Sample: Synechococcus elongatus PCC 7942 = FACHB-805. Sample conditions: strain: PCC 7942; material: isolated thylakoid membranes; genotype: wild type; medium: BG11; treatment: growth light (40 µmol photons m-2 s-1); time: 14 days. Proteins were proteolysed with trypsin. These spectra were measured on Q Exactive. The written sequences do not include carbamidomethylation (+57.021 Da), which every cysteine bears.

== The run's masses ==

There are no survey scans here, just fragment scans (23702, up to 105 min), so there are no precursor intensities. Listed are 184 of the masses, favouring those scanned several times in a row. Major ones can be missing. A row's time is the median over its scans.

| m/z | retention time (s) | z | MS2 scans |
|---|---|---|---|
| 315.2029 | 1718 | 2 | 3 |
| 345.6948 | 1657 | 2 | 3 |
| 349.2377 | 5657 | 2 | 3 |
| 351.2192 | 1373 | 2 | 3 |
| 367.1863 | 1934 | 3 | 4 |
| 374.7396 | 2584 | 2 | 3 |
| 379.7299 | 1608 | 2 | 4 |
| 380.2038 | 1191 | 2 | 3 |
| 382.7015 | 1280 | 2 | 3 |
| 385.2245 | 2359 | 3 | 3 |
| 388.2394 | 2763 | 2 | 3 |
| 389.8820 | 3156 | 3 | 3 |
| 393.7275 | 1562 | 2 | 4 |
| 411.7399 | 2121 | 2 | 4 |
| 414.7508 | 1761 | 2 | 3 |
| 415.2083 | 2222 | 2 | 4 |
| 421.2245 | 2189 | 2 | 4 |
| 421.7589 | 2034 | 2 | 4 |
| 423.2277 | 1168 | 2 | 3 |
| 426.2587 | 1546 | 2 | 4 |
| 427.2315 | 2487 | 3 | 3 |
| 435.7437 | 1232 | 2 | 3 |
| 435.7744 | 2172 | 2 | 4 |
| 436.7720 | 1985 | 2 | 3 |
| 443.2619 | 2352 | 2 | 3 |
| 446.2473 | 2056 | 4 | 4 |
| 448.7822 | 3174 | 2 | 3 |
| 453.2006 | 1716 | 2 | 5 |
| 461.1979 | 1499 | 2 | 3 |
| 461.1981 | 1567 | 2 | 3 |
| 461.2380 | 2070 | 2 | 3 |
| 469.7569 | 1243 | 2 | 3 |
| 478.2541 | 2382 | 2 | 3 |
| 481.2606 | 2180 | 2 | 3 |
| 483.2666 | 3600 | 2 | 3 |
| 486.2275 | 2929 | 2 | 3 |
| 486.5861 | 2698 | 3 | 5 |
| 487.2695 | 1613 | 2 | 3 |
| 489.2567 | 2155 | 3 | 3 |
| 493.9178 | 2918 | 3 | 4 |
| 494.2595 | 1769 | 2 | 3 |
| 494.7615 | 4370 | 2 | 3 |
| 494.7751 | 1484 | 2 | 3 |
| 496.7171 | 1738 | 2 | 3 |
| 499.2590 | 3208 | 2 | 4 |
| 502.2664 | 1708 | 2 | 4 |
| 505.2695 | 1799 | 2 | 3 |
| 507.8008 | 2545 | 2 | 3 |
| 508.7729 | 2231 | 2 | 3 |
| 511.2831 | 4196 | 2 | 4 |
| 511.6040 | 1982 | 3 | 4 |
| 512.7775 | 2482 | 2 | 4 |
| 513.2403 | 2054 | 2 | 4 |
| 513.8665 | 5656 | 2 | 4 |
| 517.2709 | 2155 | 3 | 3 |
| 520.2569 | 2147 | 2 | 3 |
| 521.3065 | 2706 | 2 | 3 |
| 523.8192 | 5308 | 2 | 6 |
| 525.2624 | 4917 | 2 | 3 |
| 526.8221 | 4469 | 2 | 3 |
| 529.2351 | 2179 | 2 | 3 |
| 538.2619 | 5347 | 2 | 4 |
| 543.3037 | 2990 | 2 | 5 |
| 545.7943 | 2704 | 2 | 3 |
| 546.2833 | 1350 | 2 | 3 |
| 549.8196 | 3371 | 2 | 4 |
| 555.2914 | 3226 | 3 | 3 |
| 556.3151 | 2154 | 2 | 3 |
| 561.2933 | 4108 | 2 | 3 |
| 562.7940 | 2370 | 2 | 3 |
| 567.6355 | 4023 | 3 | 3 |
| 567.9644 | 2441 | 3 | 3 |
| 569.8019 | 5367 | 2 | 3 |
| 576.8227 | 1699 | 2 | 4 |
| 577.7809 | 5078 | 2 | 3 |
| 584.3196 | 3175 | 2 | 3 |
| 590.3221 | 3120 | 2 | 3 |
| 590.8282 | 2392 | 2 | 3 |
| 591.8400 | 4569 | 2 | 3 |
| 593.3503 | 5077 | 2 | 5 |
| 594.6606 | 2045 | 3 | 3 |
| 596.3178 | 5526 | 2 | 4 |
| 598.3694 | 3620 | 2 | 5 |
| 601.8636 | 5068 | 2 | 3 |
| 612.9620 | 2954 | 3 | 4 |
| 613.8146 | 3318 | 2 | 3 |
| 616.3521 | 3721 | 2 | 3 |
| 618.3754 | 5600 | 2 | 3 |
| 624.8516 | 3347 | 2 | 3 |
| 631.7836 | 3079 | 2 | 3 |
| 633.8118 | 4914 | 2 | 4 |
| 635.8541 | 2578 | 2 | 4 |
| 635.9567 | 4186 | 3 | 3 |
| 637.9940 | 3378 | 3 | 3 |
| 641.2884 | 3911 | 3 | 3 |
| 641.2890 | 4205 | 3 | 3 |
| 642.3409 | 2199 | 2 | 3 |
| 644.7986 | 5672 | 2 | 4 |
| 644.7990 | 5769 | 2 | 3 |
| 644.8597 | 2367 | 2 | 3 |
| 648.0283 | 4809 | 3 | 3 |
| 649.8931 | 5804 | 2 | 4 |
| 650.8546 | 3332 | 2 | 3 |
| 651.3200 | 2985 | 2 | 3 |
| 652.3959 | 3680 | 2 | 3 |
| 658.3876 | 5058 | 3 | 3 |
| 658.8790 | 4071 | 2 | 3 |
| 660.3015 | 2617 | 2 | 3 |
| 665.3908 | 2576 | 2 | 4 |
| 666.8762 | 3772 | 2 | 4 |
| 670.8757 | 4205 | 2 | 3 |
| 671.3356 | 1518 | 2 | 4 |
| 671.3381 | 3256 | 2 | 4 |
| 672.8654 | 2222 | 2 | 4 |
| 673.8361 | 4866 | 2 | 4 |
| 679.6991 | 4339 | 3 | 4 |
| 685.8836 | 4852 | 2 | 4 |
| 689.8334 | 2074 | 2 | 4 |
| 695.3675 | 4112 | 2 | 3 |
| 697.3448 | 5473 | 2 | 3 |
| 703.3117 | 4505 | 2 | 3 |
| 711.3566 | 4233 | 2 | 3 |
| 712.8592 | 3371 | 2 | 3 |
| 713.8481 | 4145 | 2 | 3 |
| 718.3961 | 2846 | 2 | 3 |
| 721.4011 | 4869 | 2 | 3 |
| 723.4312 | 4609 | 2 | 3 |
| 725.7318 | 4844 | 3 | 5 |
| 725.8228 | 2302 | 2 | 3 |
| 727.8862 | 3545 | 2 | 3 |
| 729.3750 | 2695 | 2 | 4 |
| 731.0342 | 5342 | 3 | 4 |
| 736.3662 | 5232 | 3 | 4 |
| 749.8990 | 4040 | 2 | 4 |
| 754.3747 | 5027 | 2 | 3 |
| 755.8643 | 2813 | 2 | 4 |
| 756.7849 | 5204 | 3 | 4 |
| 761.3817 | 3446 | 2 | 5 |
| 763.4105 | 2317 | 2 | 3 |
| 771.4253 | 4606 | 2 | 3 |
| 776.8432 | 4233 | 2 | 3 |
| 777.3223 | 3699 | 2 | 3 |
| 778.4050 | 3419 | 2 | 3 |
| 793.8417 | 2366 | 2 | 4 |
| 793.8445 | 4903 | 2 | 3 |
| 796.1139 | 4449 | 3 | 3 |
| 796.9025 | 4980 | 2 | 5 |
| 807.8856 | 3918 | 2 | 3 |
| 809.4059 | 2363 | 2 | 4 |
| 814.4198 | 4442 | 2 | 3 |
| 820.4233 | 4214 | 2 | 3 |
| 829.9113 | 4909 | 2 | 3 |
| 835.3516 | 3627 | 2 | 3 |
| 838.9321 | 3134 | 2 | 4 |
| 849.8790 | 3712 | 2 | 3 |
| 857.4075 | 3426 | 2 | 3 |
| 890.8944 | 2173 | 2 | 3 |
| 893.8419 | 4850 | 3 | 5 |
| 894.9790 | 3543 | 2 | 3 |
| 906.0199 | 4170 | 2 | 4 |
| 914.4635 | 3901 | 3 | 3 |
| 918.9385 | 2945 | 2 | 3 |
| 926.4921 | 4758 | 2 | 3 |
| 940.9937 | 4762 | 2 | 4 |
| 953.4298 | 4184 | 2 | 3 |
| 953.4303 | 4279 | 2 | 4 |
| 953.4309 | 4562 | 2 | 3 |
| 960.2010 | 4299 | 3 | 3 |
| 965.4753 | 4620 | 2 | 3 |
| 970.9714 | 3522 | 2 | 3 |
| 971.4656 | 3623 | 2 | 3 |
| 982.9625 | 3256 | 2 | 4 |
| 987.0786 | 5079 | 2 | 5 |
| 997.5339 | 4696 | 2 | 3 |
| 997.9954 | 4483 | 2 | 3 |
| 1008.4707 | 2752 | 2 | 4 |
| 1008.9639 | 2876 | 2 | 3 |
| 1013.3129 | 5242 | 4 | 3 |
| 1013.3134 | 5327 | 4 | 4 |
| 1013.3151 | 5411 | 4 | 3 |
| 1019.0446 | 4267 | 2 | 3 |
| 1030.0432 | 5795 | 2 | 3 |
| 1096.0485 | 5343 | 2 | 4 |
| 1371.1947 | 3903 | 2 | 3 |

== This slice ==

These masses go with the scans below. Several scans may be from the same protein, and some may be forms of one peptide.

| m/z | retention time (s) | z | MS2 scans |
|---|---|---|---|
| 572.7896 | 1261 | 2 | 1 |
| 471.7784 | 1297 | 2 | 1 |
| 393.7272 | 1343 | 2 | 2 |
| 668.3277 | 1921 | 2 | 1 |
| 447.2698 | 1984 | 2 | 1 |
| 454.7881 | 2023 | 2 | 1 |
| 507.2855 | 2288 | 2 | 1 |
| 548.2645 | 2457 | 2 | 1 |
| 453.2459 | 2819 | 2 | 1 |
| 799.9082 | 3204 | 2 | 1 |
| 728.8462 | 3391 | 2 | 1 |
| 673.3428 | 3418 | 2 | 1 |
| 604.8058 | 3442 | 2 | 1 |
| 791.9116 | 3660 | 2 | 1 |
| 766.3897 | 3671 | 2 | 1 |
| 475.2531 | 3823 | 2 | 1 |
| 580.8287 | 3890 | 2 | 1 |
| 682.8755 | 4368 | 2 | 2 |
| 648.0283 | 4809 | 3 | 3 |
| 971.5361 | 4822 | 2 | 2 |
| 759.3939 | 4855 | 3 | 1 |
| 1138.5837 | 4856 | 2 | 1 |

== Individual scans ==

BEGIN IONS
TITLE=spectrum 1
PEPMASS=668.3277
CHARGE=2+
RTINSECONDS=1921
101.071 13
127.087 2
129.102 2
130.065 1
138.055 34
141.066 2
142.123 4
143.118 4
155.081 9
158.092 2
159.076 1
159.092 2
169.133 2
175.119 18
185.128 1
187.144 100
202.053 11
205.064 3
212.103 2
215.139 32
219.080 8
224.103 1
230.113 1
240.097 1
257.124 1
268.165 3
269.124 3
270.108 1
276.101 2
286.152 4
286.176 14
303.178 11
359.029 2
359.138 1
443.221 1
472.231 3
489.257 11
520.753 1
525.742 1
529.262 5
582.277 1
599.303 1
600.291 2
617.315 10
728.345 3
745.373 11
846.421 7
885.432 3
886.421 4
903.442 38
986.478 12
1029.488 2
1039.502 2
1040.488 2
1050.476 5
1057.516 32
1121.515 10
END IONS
Best match: TIAM(+15.99)GTQQWQR
Estimated confidence: very high, 99%
Ions assigned: a2 187.14, y7 903.44, y9-CH4SO 1057.52, b2 215.14, y1 175.12, b3 286.18, immonium Q 101.07, y8-CH4SO 986.48, y3 489.26, y2 303.18, y5 745.37, y9 1121.52, y4 617.32, internal AM(+15.99) 219.08, y6 846.42, y8 1050.48, y7-NH3 886.42, y2-NH3 286.15, y7-H2O 885.43, internal M(+15.99)G 205.06, b3-H2O 268.17, y5-NH3 728.35, y4-NH3 600.29, internal TQ-H2O 212.10, internal AM(+15.99)G 276.10, internal GT-H2O 141.07, immonium W 159.09, y1-NH3 158.09, internal QQ 257.12, internal IA 185.13, internal GT 159.08, y8^2+ 525.74, y4-H2O 599.30, y7-H2O^2+ 443.22, internal TQ 230.11

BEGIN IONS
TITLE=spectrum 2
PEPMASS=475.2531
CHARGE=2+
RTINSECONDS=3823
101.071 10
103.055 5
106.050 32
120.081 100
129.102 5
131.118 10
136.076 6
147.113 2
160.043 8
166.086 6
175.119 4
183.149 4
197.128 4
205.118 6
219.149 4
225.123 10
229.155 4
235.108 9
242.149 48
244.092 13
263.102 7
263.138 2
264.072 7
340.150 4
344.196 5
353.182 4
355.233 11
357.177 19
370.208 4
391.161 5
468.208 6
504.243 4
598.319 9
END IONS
Best match: LQLQDFVS
Estimated confidence: very high, 98%
Ions assigned: immonium F 120.08, b2 242.15, y1 106.05, internal LQD 357.18, internal QD 244.09, b3 355.23, immonium Q 101.07, b2-NH3 225.12, b5 598.32, internal DF-CO 235.11, internal DF 263.10, y2 205.12, internal QDF 391.16, internal LQDF 504.24, internal QLQ 370.21

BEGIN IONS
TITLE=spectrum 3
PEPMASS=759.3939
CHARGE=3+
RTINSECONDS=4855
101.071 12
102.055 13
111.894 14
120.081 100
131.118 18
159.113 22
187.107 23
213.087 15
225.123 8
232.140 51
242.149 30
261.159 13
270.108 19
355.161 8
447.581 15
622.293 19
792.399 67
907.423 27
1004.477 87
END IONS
Best match: LQLQDFVSVELPDGLFQDGR
Estimated confidence: high, 90%
Ions assigned: immonium F 120.08, y9 1004.48, y7 792.40, y2 232.14, b2 242.15, y8 907.42, internal VS 187.11, internal VS-CO 159.11, y5 622.29, internal PDG 270.11, internal PD 213.09, immonium E 102.06, internal LF 261.16, immonium Q 101.07, b2-NH3 225.12

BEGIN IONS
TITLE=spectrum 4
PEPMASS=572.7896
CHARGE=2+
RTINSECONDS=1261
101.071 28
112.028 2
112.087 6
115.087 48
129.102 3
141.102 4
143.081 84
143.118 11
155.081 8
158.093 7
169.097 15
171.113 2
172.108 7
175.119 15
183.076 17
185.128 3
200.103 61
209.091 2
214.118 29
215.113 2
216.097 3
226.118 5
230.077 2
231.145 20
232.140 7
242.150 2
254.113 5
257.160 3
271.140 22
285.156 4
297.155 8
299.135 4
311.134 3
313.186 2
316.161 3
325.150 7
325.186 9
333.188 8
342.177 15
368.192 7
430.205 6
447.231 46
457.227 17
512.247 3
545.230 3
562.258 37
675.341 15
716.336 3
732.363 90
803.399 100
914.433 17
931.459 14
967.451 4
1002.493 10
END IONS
Best match: AAAQAGIDNTGR
Estimated confidence: very high, 99%
Ions assigned: y8 803.40, y7 732.36, b2 143.08, internal AQ 200.10, a2 115.09, y4 447.23, y5 562.26, b3 214.12, immonium Q 101.07, internal AAQ 271.14, y9-NH3 914.43, y9-H2O^2+ 457.23, y6 675.34, b4 342.18, y1 175.12, y9 931.46, internal GI-CO 143.12, y10 1002.49, y3 333.19, internal AQ-CO 172.11, y2 232.14, y1-NH3 158.09, b4-NH3 325.15, y4-NH3 430.21, immonium R-NH3 112.09, y5-NH3 545.23, y3-NH3 316.16, internal NT 216.10, internal GI 171.11, y2-NH3 215.11, internal AGI 242.15, internal DN 230.08

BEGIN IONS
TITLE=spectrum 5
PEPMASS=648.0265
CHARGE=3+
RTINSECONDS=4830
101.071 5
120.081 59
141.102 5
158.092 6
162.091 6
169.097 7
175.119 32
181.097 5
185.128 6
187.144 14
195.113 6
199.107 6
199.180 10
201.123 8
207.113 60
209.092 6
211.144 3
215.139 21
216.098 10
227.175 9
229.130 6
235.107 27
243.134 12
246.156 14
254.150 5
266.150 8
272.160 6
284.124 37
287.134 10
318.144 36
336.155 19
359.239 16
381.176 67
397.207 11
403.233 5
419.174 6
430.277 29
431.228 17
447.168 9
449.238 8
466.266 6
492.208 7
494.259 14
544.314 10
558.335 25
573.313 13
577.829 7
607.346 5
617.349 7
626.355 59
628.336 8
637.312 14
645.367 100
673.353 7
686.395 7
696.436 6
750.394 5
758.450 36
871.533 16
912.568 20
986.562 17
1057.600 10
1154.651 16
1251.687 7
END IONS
Best match: SFTLLEPPADLLSQALAR
Estimated confidence: very high, 99%
Ions assigned: y6 645.37, internal PPAD 381.18, a2 207.11, y12^2+ 626.36, immonium F 120.08, internal PAD 284.12, y7 758.45, b3-H2O 318.14, y1 175.12, y4 430.28, b2 235.11, y5 558.34, internal TL 215.14, b3 336.16, b4-H2O 431.23, y9 986.56, y8 871.53, y3 359.24, y11 1154.65, internal TL-CO 187.14, internal PPADL 494.26, y2 246.16, internal LE 243.13, internal PADL 397.21, y10 1057.60, internal SQ 216.10, internal SQA 287.13, b5-H2O 544.31, internal LL-CO 199.18, internal LL 227.18, internal PPA 266.15, b4 449.24, internal LS 201.12, y6-NH3 628.34, internal PA 169.10, y11^2+ 577.83, y12-H2O^2+ 617.35, b6-H2O 673.35, y1-NH3 158.09, y2-NH3 229.13, internal PP 195.11, internal AL 185.13, internal PA-CO 141.10, immonium Q 101.07, internal PPADLL 607.35

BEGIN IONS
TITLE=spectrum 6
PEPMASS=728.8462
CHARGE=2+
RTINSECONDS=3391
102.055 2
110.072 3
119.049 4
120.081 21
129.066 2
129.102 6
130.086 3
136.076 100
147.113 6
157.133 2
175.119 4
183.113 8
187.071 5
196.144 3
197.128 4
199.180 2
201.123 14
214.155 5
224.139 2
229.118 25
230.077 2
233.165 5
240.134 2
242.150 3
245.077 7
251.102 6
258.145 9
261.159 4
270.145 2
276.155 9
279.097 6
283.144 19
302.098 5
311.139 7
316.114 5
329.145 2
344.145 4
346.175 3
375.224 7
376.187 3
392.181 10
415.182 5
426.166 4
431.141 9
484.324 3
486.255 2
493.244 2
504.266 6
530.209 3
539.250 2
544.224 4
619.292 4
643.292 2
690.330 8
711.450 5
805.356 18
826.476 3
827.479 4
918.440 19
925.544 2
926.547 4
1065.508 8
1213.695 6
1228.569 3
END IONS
Best match: LDYFLDADEVEK
Estimated confidence: very high, 99%
Ions assigned: immonium Y 136.08, b2 229.12, immonium F 120.08, internal YF-CO 283.14, y8 918.44, y7 805.36, a2 201.12, b3 392.18, y2-H2O 258.15, y2 276.16, internal DADE 431.14, y6 690.33, y9 1065.51, internal DE 245.08, y3 375.22, internal YF 311.14, y1 147.11, y4 504.27, y1-H2O 129.10, internal DY 279.10, internal DY-CO 251.10, internal DAD 302.10, internal LDAD 415.18, internal ADE 316.11, internal FL-CO 233.17, internal DA 187.07, internal DYF 426.17, y5 619.29, internal FL 261.16, internal DEV 344.15, y10 1228.57, internal FLD 376.19, y1-NH3 130.09, immonium E 102.06, b4 539.25, y4-H2O 486.26
Likely also present: QLSSLVDAGVPIVR, charge 2, m/z 727.42; its peaks: y1 175.12, b2 242.15, y4 484.32, y7 711.45, y8 826.48, y9 925.54

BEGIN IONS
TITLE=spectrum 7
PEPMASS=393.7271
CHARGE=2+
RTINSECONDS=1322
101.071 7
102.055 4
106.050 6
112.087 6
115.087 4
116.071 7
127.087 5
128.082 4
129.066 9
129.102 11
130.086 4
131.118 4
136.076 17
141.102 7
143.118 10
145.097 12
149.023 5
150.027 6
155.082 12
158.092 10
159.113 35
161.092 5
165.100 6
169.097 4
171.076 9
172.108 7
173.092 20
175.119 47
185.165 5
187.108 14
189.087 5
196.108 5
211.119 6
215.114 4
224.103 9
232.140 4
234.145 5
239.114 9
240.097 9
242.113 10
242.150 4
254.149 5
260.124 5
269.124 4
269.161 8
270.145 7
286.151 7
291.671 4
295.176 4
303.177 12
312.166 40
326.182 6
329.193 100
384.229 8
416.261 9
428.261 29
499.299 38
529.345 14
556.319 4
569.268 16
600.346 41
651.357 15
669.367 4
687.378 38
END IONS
Best match: VSTAVPGR
Estimated confidence: very high, 99%
Ions assigned: y3 329.19, y1 175.12, y6 600.35, y3-NH3 312.17, y7 687.38, y5 499.30, a2 159.11, y4 428.26, internal TA 173.09, b2 187.11, internal TA-CO 145.10, internal PG 155.08, y1-NH3 158.09, internal STA-H2O 242.11, internal ST-H2O 171.08, b3-H2O 270.15, immonium R-NH3 112.09, internal ST-CO 161.09, internal VPG 254.15, internal STA 260.12, internal ST 189.09, internal PG-CO 127.09, y7-H2O 669.37, y2 232.14, b2-H2O 169.10, y2-NH3 215.11, y6-H2O^2+ 291.67

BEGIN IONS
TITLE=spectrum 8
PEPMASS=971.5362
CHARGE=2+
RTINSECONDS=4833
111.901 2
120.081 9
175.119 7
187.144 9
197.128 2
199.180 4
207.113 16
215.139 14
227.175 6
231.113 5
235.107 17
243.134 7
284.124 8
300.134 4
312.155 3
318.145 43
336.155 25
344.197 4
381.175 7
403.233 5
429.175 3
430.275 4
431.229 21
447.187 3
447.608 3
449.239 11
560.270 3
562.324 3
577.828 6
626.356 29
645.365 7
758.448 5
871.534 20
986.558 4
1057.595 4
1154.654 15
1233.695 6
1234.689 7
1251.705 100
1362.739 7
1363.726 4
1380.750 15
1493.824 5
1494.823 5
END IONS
Same neutral mass as scan 5, in a different charge state and at about the same time. The peaks in common include that scan's y6, y7, y8, y9, y10, y11, y11^2+ and y12^2+.
Best match: SFTLLEPPADLLSQALAR
Estimated confidence: very high, 99%
Ions assigned: y12 1251.71, b3-H2O 318.15, y12^2+ 626.36, b3 336.16, b4-H2O 431.23, y8 871.53, b2 235.11, a2 207.11, y13 1380.75, y11 1154.65, internal TL 215.14, b4 449.24, immonium F 120.08, internal TL-CO 187.14, internal PAD 284.12, y1 175.12, y6 645.37, internal LE 243.13, y13-H2O 1362.74, internal PPAD 381.18, y12-NH3 1234.69, y12-H2O 1233.70, y11^2+ 577.83, internal LL 227.18, y14 isotope 1494.82, y7 758.45, y14 1493.82, y10 1057.60, y9 986.56, internal LL-CO 199.18, y4 430.28, y13-NH3 1363.73, b5 562.32, internal TL-H2O 197.13

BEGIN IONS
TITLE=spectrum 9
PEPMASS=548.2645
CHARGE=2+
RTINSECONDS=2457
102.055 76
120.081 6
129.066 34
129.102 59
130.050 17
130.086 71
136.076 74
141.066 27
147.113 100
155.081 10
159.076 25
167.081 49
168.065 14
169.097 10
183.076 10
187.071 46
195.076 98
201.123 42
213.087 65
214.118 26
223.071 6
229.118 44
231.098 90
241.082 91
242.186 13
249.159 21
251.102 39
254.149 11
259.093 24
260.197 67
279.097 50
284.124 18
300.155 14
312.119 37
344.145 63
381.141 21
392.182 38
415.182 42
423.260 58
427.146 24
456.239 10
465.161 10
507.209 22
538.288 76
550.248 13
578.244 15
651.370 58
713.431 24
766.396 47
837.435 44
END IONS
Best match: EEADIDYLK
Estimated confidence: very high, 99%
Ions assigned: y1 147.11, b2-H2O 241.08, a2 231.10, a1 102.06, y4 538.29, immonium Y 136.08, y1-NH3 130.09, y2 260.20, internal DID 344.15, y1-H2O 129.10, y3 423.26, y5 651.37, internal DY 279.10, y6 766.40, internal AD 187.07, y7 837.44, internal DI 229.12, internal DI-CO 201.12, internal ADID 415.18, internal DY-CO 251.10, internal IDY 392.18, b3-H2O 312.12, internal AD-CO 159.08, b2 259.09, b4-H2O 427.15, internal DIDY 507.21, internal ADI 300.16, y2-H2O 242.19

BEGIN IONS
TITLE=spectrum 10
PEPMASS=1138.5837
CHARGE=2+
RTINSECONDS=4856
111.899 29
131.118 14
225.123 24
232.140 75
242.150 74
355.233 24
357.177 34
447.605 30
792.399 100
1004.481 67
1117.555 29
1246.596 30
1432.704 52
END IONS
The same neutral mass as scan 3, at another charge and at about the same time. Shared peaks include scan 3's b2, y2, y7 and y9.
Best match: LQLQDFVSVELPDGLFQDGR
Estimated confidence: high, 90%
Ions assigned: y7 792.40, y2 232.14, b2 242.15, y9 1004.48, y13 1432.70, internal LQD 357.18, y11 1246.60, y10 1117.56, b3 355.23, b2-NH3 225.12

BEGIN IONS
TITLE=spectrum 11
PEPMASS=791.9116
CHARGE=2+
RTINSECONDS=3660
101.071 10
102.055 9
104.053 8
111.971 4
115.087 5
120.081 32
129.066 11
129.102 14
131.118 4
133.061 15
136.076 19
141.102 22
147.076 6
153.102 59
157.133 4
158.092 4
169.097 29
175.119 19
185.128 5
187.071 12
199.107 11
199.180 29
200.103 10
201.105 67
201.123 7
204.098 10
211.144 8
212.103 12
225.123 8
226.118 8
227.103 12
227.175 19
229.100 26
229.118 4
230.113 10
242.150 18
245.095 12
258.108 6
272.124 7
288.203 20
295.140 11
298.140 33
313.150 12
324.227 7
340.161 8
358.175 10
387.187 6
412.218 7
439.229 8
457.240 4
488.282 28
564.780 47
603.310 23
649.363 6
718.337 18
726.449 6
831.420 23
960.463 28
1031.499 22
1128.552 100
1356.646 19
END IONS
Best match: LLPMPAELDDAELR
Estimated confidence: very high, 99%
Ions assigned: y10 1128.55, internal PM-CO 201.11, y10^2+ 564.78, internal PAE 298.14, internal PA 169.10, a2 199.18, y4 488.28, y8 960.46, internal PM 229.10, y7 831.42, y5 603.31, y9 1031.50, internal PA-CO 141.10, y2 288.20, b2 227.18, y1 175.12, y12 1356.65, y6 718.34, internal DA 187.07, immonium E 102.06, internal LP 211.14, immonium M 104.05, b3 324.23, internal LD-CO 201.12, internal LD 229.12, y1-NH3 158.09

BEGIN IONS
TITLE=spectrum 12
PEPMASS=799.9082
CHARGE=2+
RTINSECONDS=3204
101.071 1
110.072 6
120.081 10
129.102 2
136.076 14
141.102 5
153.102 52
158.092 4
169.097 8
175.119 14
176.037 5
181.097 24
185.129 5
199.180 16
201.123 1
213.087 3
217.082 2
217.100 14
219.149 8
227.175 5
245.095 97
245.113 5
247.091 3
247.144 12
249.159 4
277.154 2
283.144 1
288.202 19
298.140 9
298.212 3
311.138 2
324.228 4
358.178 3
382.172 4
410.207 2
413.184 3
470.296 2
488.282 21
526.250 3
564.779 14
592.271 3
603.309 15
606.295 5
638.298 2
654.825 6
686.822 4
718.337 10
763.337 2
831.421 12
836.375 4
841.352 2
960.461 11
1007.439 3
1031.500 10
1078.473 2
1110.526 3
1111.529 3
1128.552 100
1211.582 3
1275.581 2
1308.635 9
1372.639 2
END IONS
Against scan 11, this peptide measures about 15.99 Da heavier. Shared peaks include that scan's y4, y5, y6, y7, y8, y9, y10 and y10^2+. Shifted by that mass: scan 11's y12 to 1372.64.
Best match: LLPM(+15.99)PAELDDAELR
Estimated confidence: very high, 99%
Ions assigned: y10 1128.55, internal PM(+15.99) 245.10, y4 488.28, y2 288.20, a2 199.18, y5 603.31, internal PM(+15.99)-CO 217.10, y10^2+ 564.78, y1 175.12, y7 831.42, y8 960.46, y6 718.34, y9 1031.50, internal PAE 298.14, y12-CH4SO 1308.64, internal PA 169.10, y12-CH4SO^2+ 654.83, internal PA-CO 141.10, y11-CH4SO^2+ 606.30, b2 227.18, y1-NH3 158.09, y12^2+ 686.82, b3 324.23, internal PM(+15.99)PA 413.18, y11-CH4SO 1211.58, b10 1111.53, internal PAELD 526.25, internal LPM(+15.99) 358.18, y11 1275.58, y11^2+ 638.30, y12 1372.64

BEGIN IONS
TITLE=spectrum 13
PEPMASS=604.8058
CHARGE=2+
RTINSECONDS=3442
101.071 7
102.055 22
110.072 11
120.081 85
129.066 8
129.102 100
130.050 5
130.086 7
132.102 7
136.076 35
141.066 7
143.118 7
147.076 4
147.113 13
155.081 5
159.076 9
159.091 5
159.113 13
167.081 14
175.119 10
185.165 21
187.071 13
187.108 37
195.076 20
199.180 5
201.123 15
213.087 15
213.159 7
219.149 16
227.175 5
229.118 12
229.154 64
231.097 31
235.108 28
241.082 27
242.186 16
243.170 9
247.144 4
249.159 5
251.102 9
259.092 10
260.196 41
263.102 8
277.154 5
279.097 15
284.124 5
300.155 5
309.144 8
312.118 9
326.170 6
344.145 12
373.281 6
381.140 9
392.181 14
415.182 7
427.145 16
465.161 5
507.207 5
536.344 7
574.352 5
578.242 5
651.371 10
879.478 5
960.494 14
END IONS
Against scan 9, the neutral mass is about 113.08 Da heavier. Recurring here: scan 9's b2. Moved by the same mass: that scan's y1 to 260.20 (y2 here), y2 to 373.28 (y3 here), y3 to 536.34 (y4 here), y4 to 651.37 (y5 here), y6 to 879.48 (y7 here).
Best match: EEADIDYLKL
Estimated confidence: very high, 99%
Ions assigned: y2 260.20, immonium Y 136.08, a2 231.10, b2-H2O 241.08, a1 102.06, b4-H2O 427.15, y2-H2O 242.19, internal IDY 392.18, internal DID 344.15, b2 259.09, y5 651.37, b3-H2O 312.12, y2-NH3 243.17, internal ADID 415.18, y4 536.34, y1 132.10, y3 373.28, internal DIDY 507.21, y7 879.48, internal ADI 300.16

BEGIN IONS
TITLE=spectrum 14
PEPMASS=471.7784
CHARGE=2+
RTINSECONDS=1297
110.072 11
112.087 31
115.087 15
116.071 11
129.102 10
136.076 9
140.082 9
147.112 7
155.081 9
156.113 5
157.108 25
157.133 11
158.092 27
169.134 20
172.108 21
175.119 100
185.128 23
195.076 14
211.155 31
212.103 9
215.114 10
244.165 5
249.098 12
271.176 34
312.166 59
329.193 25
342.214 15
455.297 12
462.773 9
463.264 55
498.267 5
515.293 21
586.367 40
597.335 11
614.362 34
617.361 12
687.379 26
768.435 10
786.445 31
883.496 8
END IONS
Against scan 7, this peptide measures about 156.10 Da heavier. The peaks in common include that scan's y1, y3 and y7.
Best match: RVSTAVPGR
Estimated confidence: very high, 99%
Ions assigned: y1 175.12, y3-NH3 312.17, prec-NH3^2+ 463.26, a6 586.37, b6 614.36, y8 786.45, immonium R-NH3 112.09, y1-NH3 158.09, y7 687.38, y1-H2O 157.11, y3 329.19, b5 515.29, b6-NH3 597.34, y2-NH3 215.11, b8 768.44, internal PG 155.08, prec-H2O^2+ 462.77, b5-NH3 498.27

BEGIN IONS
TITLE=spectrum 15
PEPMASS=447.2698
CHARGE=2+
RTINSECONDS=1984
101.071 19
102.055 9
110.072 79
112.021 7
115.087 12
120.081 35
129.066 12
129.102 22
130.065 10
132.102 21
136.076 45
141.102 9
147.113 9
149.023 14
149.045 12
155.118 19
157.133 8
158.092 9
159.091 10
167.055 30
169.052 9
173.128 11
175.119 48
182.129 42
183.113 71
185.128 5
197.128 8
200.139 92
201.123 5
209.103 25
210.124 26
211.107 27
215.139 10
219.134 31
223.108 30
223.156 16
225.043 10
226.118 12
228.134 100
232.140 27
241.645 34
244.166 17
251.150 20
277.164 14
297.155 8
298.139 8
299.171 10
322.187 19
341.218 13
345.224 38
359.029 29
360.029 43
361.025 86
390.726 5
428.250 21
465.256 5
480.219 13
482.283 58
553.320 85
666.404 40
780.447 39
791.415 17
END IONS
Best match: INLAHIGR
Estimated confidence: very high, 99%
Ions assigned: b2 228.13, a2 200.14, y5 553.32, immonium H 110.07, y4 482.28, y1 175.12, y6 666.40, y7 780.45, y3 345.22, y4^2+ 241.65, b2-NH3 211.11, y2 232.14, b2-H2O 210.12, internal AH 209.10, internal HI 251.15, internal LAH 322.19, internal HI-CO 223.16, y5^2+ 277.16, b3 341.22, internal NLA 299.17, y1-NH3 158.09, internal LA-CO 157.13, y4-NH3 465.26, internal LA 185.13, y7^2+ 390.73

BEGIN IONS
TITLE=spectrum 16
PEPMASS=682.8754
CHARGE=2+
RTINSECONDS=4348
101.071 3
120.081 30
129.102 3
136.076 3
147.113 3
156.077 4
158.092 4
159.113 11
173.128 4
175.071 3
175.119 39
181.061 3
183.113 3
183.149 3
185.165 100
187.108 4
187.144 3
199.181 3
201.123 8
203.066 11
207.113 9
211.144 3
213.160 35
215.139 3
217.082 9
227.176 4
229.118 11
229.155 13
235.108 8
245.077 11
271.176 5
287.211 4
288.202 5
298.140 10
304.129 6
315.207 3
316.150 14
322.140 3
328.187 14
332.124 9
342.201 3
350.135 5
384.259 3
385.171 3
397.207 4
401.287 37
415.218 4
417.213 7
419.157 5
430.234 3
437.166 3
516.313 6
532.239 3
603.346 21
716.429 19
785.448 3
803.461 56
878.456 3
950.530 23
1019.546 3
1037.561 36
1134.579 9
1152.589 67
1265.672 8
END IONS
Best match: VLDSFSLSDLLR
Estimated confidence: very high, 99%
Ions assigned: a2 185.17, y10 1152.59, y7 803.46, y1 175.12, y3 401.29, y9 1037.56, b2 213.16, immonium F 120.08, y8 950.53, y5 603.35, y6 716.43, internal LDS 316.15, b3 328.19, internal DS 203.07, internal LD 229.12, internal LDS-H2O 298.14, internal DSF-H2O 332.12, y10-H2O 1134.58, internal SF-CO 207.11, internal SL 201.12, internal SF 235.11, y11 1265.67, y4 516.31, internal SFS-H2O 304.13, internal DSF 350.14, y2-NH3 271.18, y2 288.20, internal SL-CO 173.13, internal LL 227.18, b4-H2O 397.21, y1-NH3 158.09, b4 415.22, y9-H2O 1019.55, internal DS-CO 175.07, internal SFS 322.14, internal DSFS 437.17, internal SL-H2O 183.11, y3-NH3 384.26, y7-H2O 785.45, internal DLL 342.20, internal LL-CO 199.18

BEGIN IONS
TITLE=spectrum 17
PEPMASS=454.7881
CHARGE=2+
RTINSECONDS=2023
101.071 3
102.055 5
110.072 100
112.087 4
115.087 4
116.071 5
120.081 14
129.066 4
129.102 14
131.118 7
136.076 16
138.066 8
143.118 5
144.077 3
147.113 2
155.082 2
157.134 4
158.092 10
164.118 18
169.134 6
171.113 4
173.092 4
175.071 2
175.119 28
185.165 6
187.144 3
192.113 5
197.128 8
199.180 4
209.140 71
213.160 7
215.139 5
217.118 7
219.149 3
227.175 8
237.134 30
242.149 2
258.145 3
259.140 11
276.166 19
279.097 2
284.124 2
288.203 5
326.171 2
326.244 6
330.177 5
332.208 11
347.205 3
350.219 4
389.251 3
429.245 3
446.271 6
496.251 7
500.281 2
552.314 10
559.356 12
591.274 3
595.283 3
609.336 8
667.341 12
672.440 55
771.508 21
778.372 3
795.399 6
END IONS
Best match: HVLLVATR
Estimated confidence: very high, 99%
Ions assigned: immonium H 110.07, a2 209.14, y6 672.44, b2 237.13, y1 175.12, y7 771.51, y2 276.17, y5 559.36, b3-H2O 332.21, y2-NH3 259.14, y1-NH3 158.09, internal LL 227.18, internal VL 213.16, internal VLL 326.24, internal VL-CO 185.17, y4 446.27, y3-NH3 330.18, internal VA-CO 143.12, immonium R-NH3 112.09, internal LL-CO 199.18, internal AT 173.09, b3 350.22, internal VA 171.11, y3 347.21, y4-NH3 429.25, internal AT-H2O 155.08

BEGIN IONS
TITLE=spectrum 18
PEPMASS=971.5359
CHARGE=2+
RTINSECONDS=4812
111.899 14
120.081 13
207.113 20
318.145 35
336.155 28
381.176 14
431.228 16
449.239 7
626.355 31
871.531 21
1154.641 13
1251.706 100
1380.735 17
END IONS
The same neutral mass as scan 5, in a different charge state and at about the same time. Recurring here: scan 5's b3, b4, y8, y11 and y12^2+.
Best match: SFTLLEPPADLLSQALAR
Estimated confidence: high, 90%
Ions assigned: y12 1251.71, b3-H2O 318.15, y12^2+ 626.36, b3 336.16, y8 871.53, a2 207.11, y13 1380.74, b4-H2O 431.23, internal PPAD 381.18, immonium F 120.08, y11 1154.64, b4 449.24

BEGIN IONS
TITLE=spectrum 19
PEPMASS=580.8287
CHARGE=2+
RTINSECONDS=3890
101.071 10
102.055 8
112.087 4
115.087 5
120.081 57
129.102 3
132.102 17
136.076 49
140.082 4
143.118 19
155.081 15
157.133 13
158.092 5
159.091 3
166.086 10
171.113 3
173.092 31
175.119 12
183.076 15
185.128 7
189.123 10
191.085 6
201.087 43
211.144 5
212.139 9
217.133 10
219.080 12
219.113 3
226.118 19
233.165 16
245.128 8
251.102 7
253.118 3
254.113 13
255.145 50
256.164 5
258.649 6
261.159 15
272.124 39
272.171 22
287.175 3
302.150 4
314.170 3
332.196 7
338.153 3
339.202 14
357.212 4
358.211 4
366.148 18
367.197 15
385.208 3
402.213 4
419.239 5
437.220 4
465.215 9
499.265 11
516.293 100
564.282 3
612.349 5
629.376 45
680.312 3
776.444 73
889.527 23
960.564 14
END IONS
Best match: EAALFLPFPR
Estimated confidence: very high, 99%
Ions assigned: y4 516.29, y6 776.44, immonium F 120.08, y2-NH3 255.15, y5 629.38, b2 201.09, b3 272.12, a2 173.09, y7 889.53, y2 272.17, internal LF-CO 233.17, b2-H2O 183.08, b4-H2O 367.20, internal LF 261.16, y8 960.56, b3-H2O 254.11, internal AL-CO 157.13, y1 175.12, y4-NH3 499.27, internal PF-CO 217.13, a1 102.06, internal PF 245.13, internal AL 185.13, internal ALF 332.20, internal LP 211.14, y5-NH3 612.35, internal AAL 256.16, y1-NH3 158.09, y3 419.24, y3-NH3 402.21, immonium R-NH3 112.09, a4 357.21, internal FLP 358.21, b4 385.21

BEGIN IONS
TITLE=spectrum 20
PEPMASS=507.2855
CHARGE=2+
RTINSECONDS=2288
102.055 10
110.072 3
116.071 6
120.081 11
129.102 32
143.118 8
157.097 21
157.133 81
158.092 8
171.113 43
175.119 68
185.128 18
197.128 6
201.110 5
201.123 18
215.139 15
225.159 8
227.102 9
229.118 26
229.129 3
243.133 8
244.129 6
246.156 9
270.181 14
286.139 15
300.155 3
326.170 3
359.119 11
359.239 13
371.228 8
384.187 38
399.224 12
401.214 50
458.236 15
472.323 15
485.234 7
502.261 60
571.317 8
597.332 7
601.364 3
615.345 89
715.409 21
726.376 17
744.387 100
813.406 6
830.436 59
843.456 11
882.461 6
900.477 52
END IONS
Best match: LGVEITPER
Estimated confidence: very high, 99%
Ions assigned: y6 744.39, y5 615.35, y1 175.12, y4 502.26, y8 900.48, y3 401.21, b2 171.11, y3-NH3 384.19, internal GV-CO 129.10, internal VE 229.12, internal GV 157.10, internal VE-CO 201.12, y6-H2O 726.38, internal GVE 286.14, internal IT 215.14, b3 270.18, b4 399.22, y7 843.46, immonium E 102.06, internal PE 227.10, a4 371.23, y1-NH3 158.09, a2 143.12, internal EI 243.13, y4-NH3 485.23, y5-H2O 597.33, internal IT-H2O 197.13, y8-H2O 882.46

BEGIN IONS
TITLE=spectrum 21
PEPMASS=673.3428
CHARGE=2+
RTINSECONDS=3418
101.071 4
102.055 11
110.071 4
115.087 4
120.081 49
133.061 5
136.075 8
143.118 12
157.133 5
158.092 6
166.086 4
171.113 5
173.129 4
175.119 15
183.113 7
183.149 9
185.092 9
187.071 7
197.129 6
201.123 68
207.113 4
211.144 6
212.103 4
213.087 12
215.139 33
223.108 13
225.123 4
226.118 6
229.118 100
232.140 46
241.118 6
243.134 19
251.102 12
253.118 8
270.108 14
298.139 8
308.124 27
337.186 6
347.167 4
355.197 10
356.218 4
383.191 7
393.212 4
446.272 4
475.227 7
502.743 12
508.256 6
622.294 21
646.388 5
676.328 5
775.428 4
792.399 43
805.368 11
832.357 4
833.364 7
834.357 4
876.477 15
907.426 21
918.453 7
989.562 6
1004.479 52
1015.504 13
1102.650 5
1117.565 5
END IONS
Compared with scan 10, this peptide measures about 930.48 Da lighter. The peaks in common include scan 10's y2, y7, y9 and y10.
Best match: VELPDGLFQDGR
Estimated confidence: very high, 99%
Ions assigned: b2 229.12, a2 201.12, y9 1004.48, immonium F 120.08, y2 232.14, y7 792.40, internal EL-CO 215.14, y8 907.43, y5 622.29, internal EL 243.13, y1 175.12, internal PDG 270.11, internal GL-CO 143.12, y9^2+ 502.74, internal PD 213.09, immonium E 102.06, internal PD-CO 185.09, internal LP-CO 183.15, y4 475.23, internal LPDG 383.19, y1-NH3 158.09, internal LP 211.14, y10 1117.57, internal GL 171.11, y3 347.17, internal EL-H2O 225.12, immonium Q 101.07

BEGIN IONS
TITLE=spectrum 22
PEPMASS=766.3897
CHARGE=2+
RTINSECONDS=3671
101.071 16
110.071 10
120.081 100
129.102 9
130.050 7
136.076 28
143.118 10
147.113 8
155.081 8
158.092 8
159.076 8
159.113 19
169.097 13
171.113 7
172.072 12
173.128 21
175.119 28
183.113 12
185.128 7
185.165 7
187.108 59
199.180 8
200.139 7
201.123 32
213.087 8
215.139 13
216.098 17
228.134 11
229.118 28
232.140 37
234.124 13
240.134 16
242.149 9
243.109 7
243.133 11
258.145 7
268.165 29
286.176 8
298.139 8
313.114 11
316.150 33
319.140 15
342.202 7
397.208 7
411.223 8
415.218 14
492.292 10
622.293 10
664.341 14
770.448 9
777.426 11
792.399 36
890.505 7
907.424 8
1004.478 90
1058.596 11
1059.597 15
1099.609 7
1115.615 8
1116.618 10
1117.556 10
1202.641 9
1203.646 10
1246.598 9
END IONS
Against scan 21, the neutral mass is about 186.09 Da heavier. The peaks in common include scan 21's y1, y2, y5, y7, y8, y9 and y10. Moved by the same mass: scan 21's b2 to 415.22 (b4 here).
Best match: VSVELPDGLFQDGR
Estimated confidence: very high, 99%
Ions assigned: immonium F 120.08, y9 1004.48, b2 187.11, y2 232.14, y7 792.40, internal SVE 316.15, internal VE-CO 201.12, b3-H2O 268.17, internal VE 229.12, y1 175.12, a2 159.11, immonium Q 101.07, b4 415.22, y12-H2O^2+ 664.34, b2-H2O 169.10, internal EL-CO 215.14, internal EL 243.13, y10 1117.56, y5 622.29, internal GL-CO 143.12, y11 1246.60, y8 907.42, internal SVE-H2O 298.14, b3 286.18, internal PD 213.09, y1-NH3 158.09, b4-H2O 397.21, internal VEL 342.20, internal GL 171.11

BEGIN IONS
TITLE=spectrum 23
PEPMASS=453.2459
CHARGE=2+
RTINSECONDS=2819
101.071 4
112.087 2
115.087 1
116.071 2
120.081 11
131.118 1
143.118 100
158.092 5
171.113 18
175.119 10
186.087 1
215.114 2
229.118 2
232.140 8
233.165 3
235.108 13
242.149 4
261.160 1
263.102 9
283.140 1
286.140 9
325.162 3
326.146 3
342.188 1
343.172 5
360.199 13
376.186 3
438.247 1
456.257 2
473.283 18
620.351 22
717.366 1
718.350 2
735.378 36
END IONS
Best match: GIDFLQGR
Estimated confidence: very high, 99%
Ions assigned: a2 143.12, y6 735.38, y5 620.35, y4 473.28, b2 171.11, y3 360.20, internal DF-CO 235.11, immonium F 120.08, y1 175.12, internal DF 263.10, b3 286.14, y2 232.14, y3-NH3 343.17, y1-NH3 158.09, immonium Q 101.07, internal LQ 242.15, internal IDF 376.19, internal FL-CO 233.17, y6-NH3 718.35, immonium R-NH3 112.09, y2-NH3 215.11, internal ID 229.12, y4-NH3 456.26, internal FL 261.16, y3-H2O 342.19, internal QG 186.09, y6-H2O 717.37

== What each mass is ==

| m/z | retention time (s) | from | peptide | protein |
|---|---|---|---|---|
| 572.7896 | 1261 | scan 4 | AAAQAGIDNTGR | Type IV pilus assembly protein PilM (Q31KD6) |
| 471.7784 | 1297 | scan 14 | RVSTAVPGR | Type IV pilus assembly protein PilM (Q31KD6) |
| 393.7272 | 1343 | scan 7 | VSTAVPGR | Type IV pilus assembly protein PilM (Q31KD6) |
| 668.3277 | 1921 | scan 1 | TIAM(+15.99)GTQQWQR | Type IV pilus assembly protein PilM (Q31KD6) |
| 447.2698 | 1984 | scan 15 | INLAHIGR | Type IV pilus assembly protein PilM (Q31KD6) |
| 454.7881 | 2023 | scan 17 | HVLLVATR | Type IV pilus assembly protein PilM (Q31KD6) |
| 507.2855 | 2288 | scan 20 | LGVEITPER | Type IV pilus assembly protein PilM (Q31KD6) |
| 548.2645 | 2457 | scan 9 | EEADIDYLK | Type IV pilus assembly protein PilM (Q31KD6) |
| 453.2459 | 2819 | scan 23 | GIDFLQGR | Type IV pilus assembly protein PilM (Q31KD6) |
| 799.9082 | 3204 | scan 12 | LLPM(+15.99)PAELDDAELR | Type IV pilus assembly protein PilM (Q31KD6) |
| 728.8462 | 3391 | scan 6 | LDYFLDADEVEK | Type IV pilus assembly protein PilM (Q31KD6) |
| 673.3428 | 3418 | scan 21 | VELPDGLFQDGR | Type IV pilus assembly protein PilM (Q31KD6) |
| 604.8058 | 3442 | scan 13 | EEADIDYLKL | Type IV pilus assembly protein PilM (Q31KD6) |
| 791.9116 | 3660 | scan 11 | LLPMPAELDDAELR | Type IV pilus assembly protein PilM (Q31KD6) |
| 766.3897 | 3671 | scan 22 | VSVELPDGLFQDGR | Type IV pilus assembly protein PilM (Q31KD6) |
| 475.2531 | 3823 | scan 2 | LQLQDFVS | Type IV pilus assembly protein PilM (Q31KD6) |
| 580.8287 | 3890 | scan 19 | EAALFLPFPR | Type IV pilus assembly protein PilM (Q31KD6) |
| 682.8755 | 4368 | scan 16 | VLDSFSLSDLLR | Type IV pilus assembly protein PilM (Q31KD6) |
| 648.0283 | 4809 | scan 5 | SFTLLEPPADLLSQALAR | Type IV pilus assembly protein PilM (Q31KD6) |
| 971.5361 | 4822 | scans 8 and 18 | SFTLLEPPADLLSQALAR | Type IV pilus assembly protein PilM (Q31KD6) |
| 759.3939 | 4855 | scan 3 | LQLQDFVSVELPDGLFQDGR | Type IV pilus assembly protein PilM (Q31KD6) |
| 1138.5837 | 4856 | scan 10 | LQLQDFVSVELPDGLFQDGR | Type IV pilus assembly protein PilM (Q31KD6) |

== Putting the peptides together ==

- Scans 1, 2, 3, 4, 5, 6, 7, 8, 9, 10, 11, 12, 13, 14, 15, 16, 17, 18, 19, 20, 21, 22 and 23: 19 peptides of Type IV pilus assembly protein PilM (Synpcc7942_2453, Q31KD6). These scans cover residues 16-32, 37-68, 80-88, 94-107, 114-144, 146-153 and 223-271 of its 359 residues.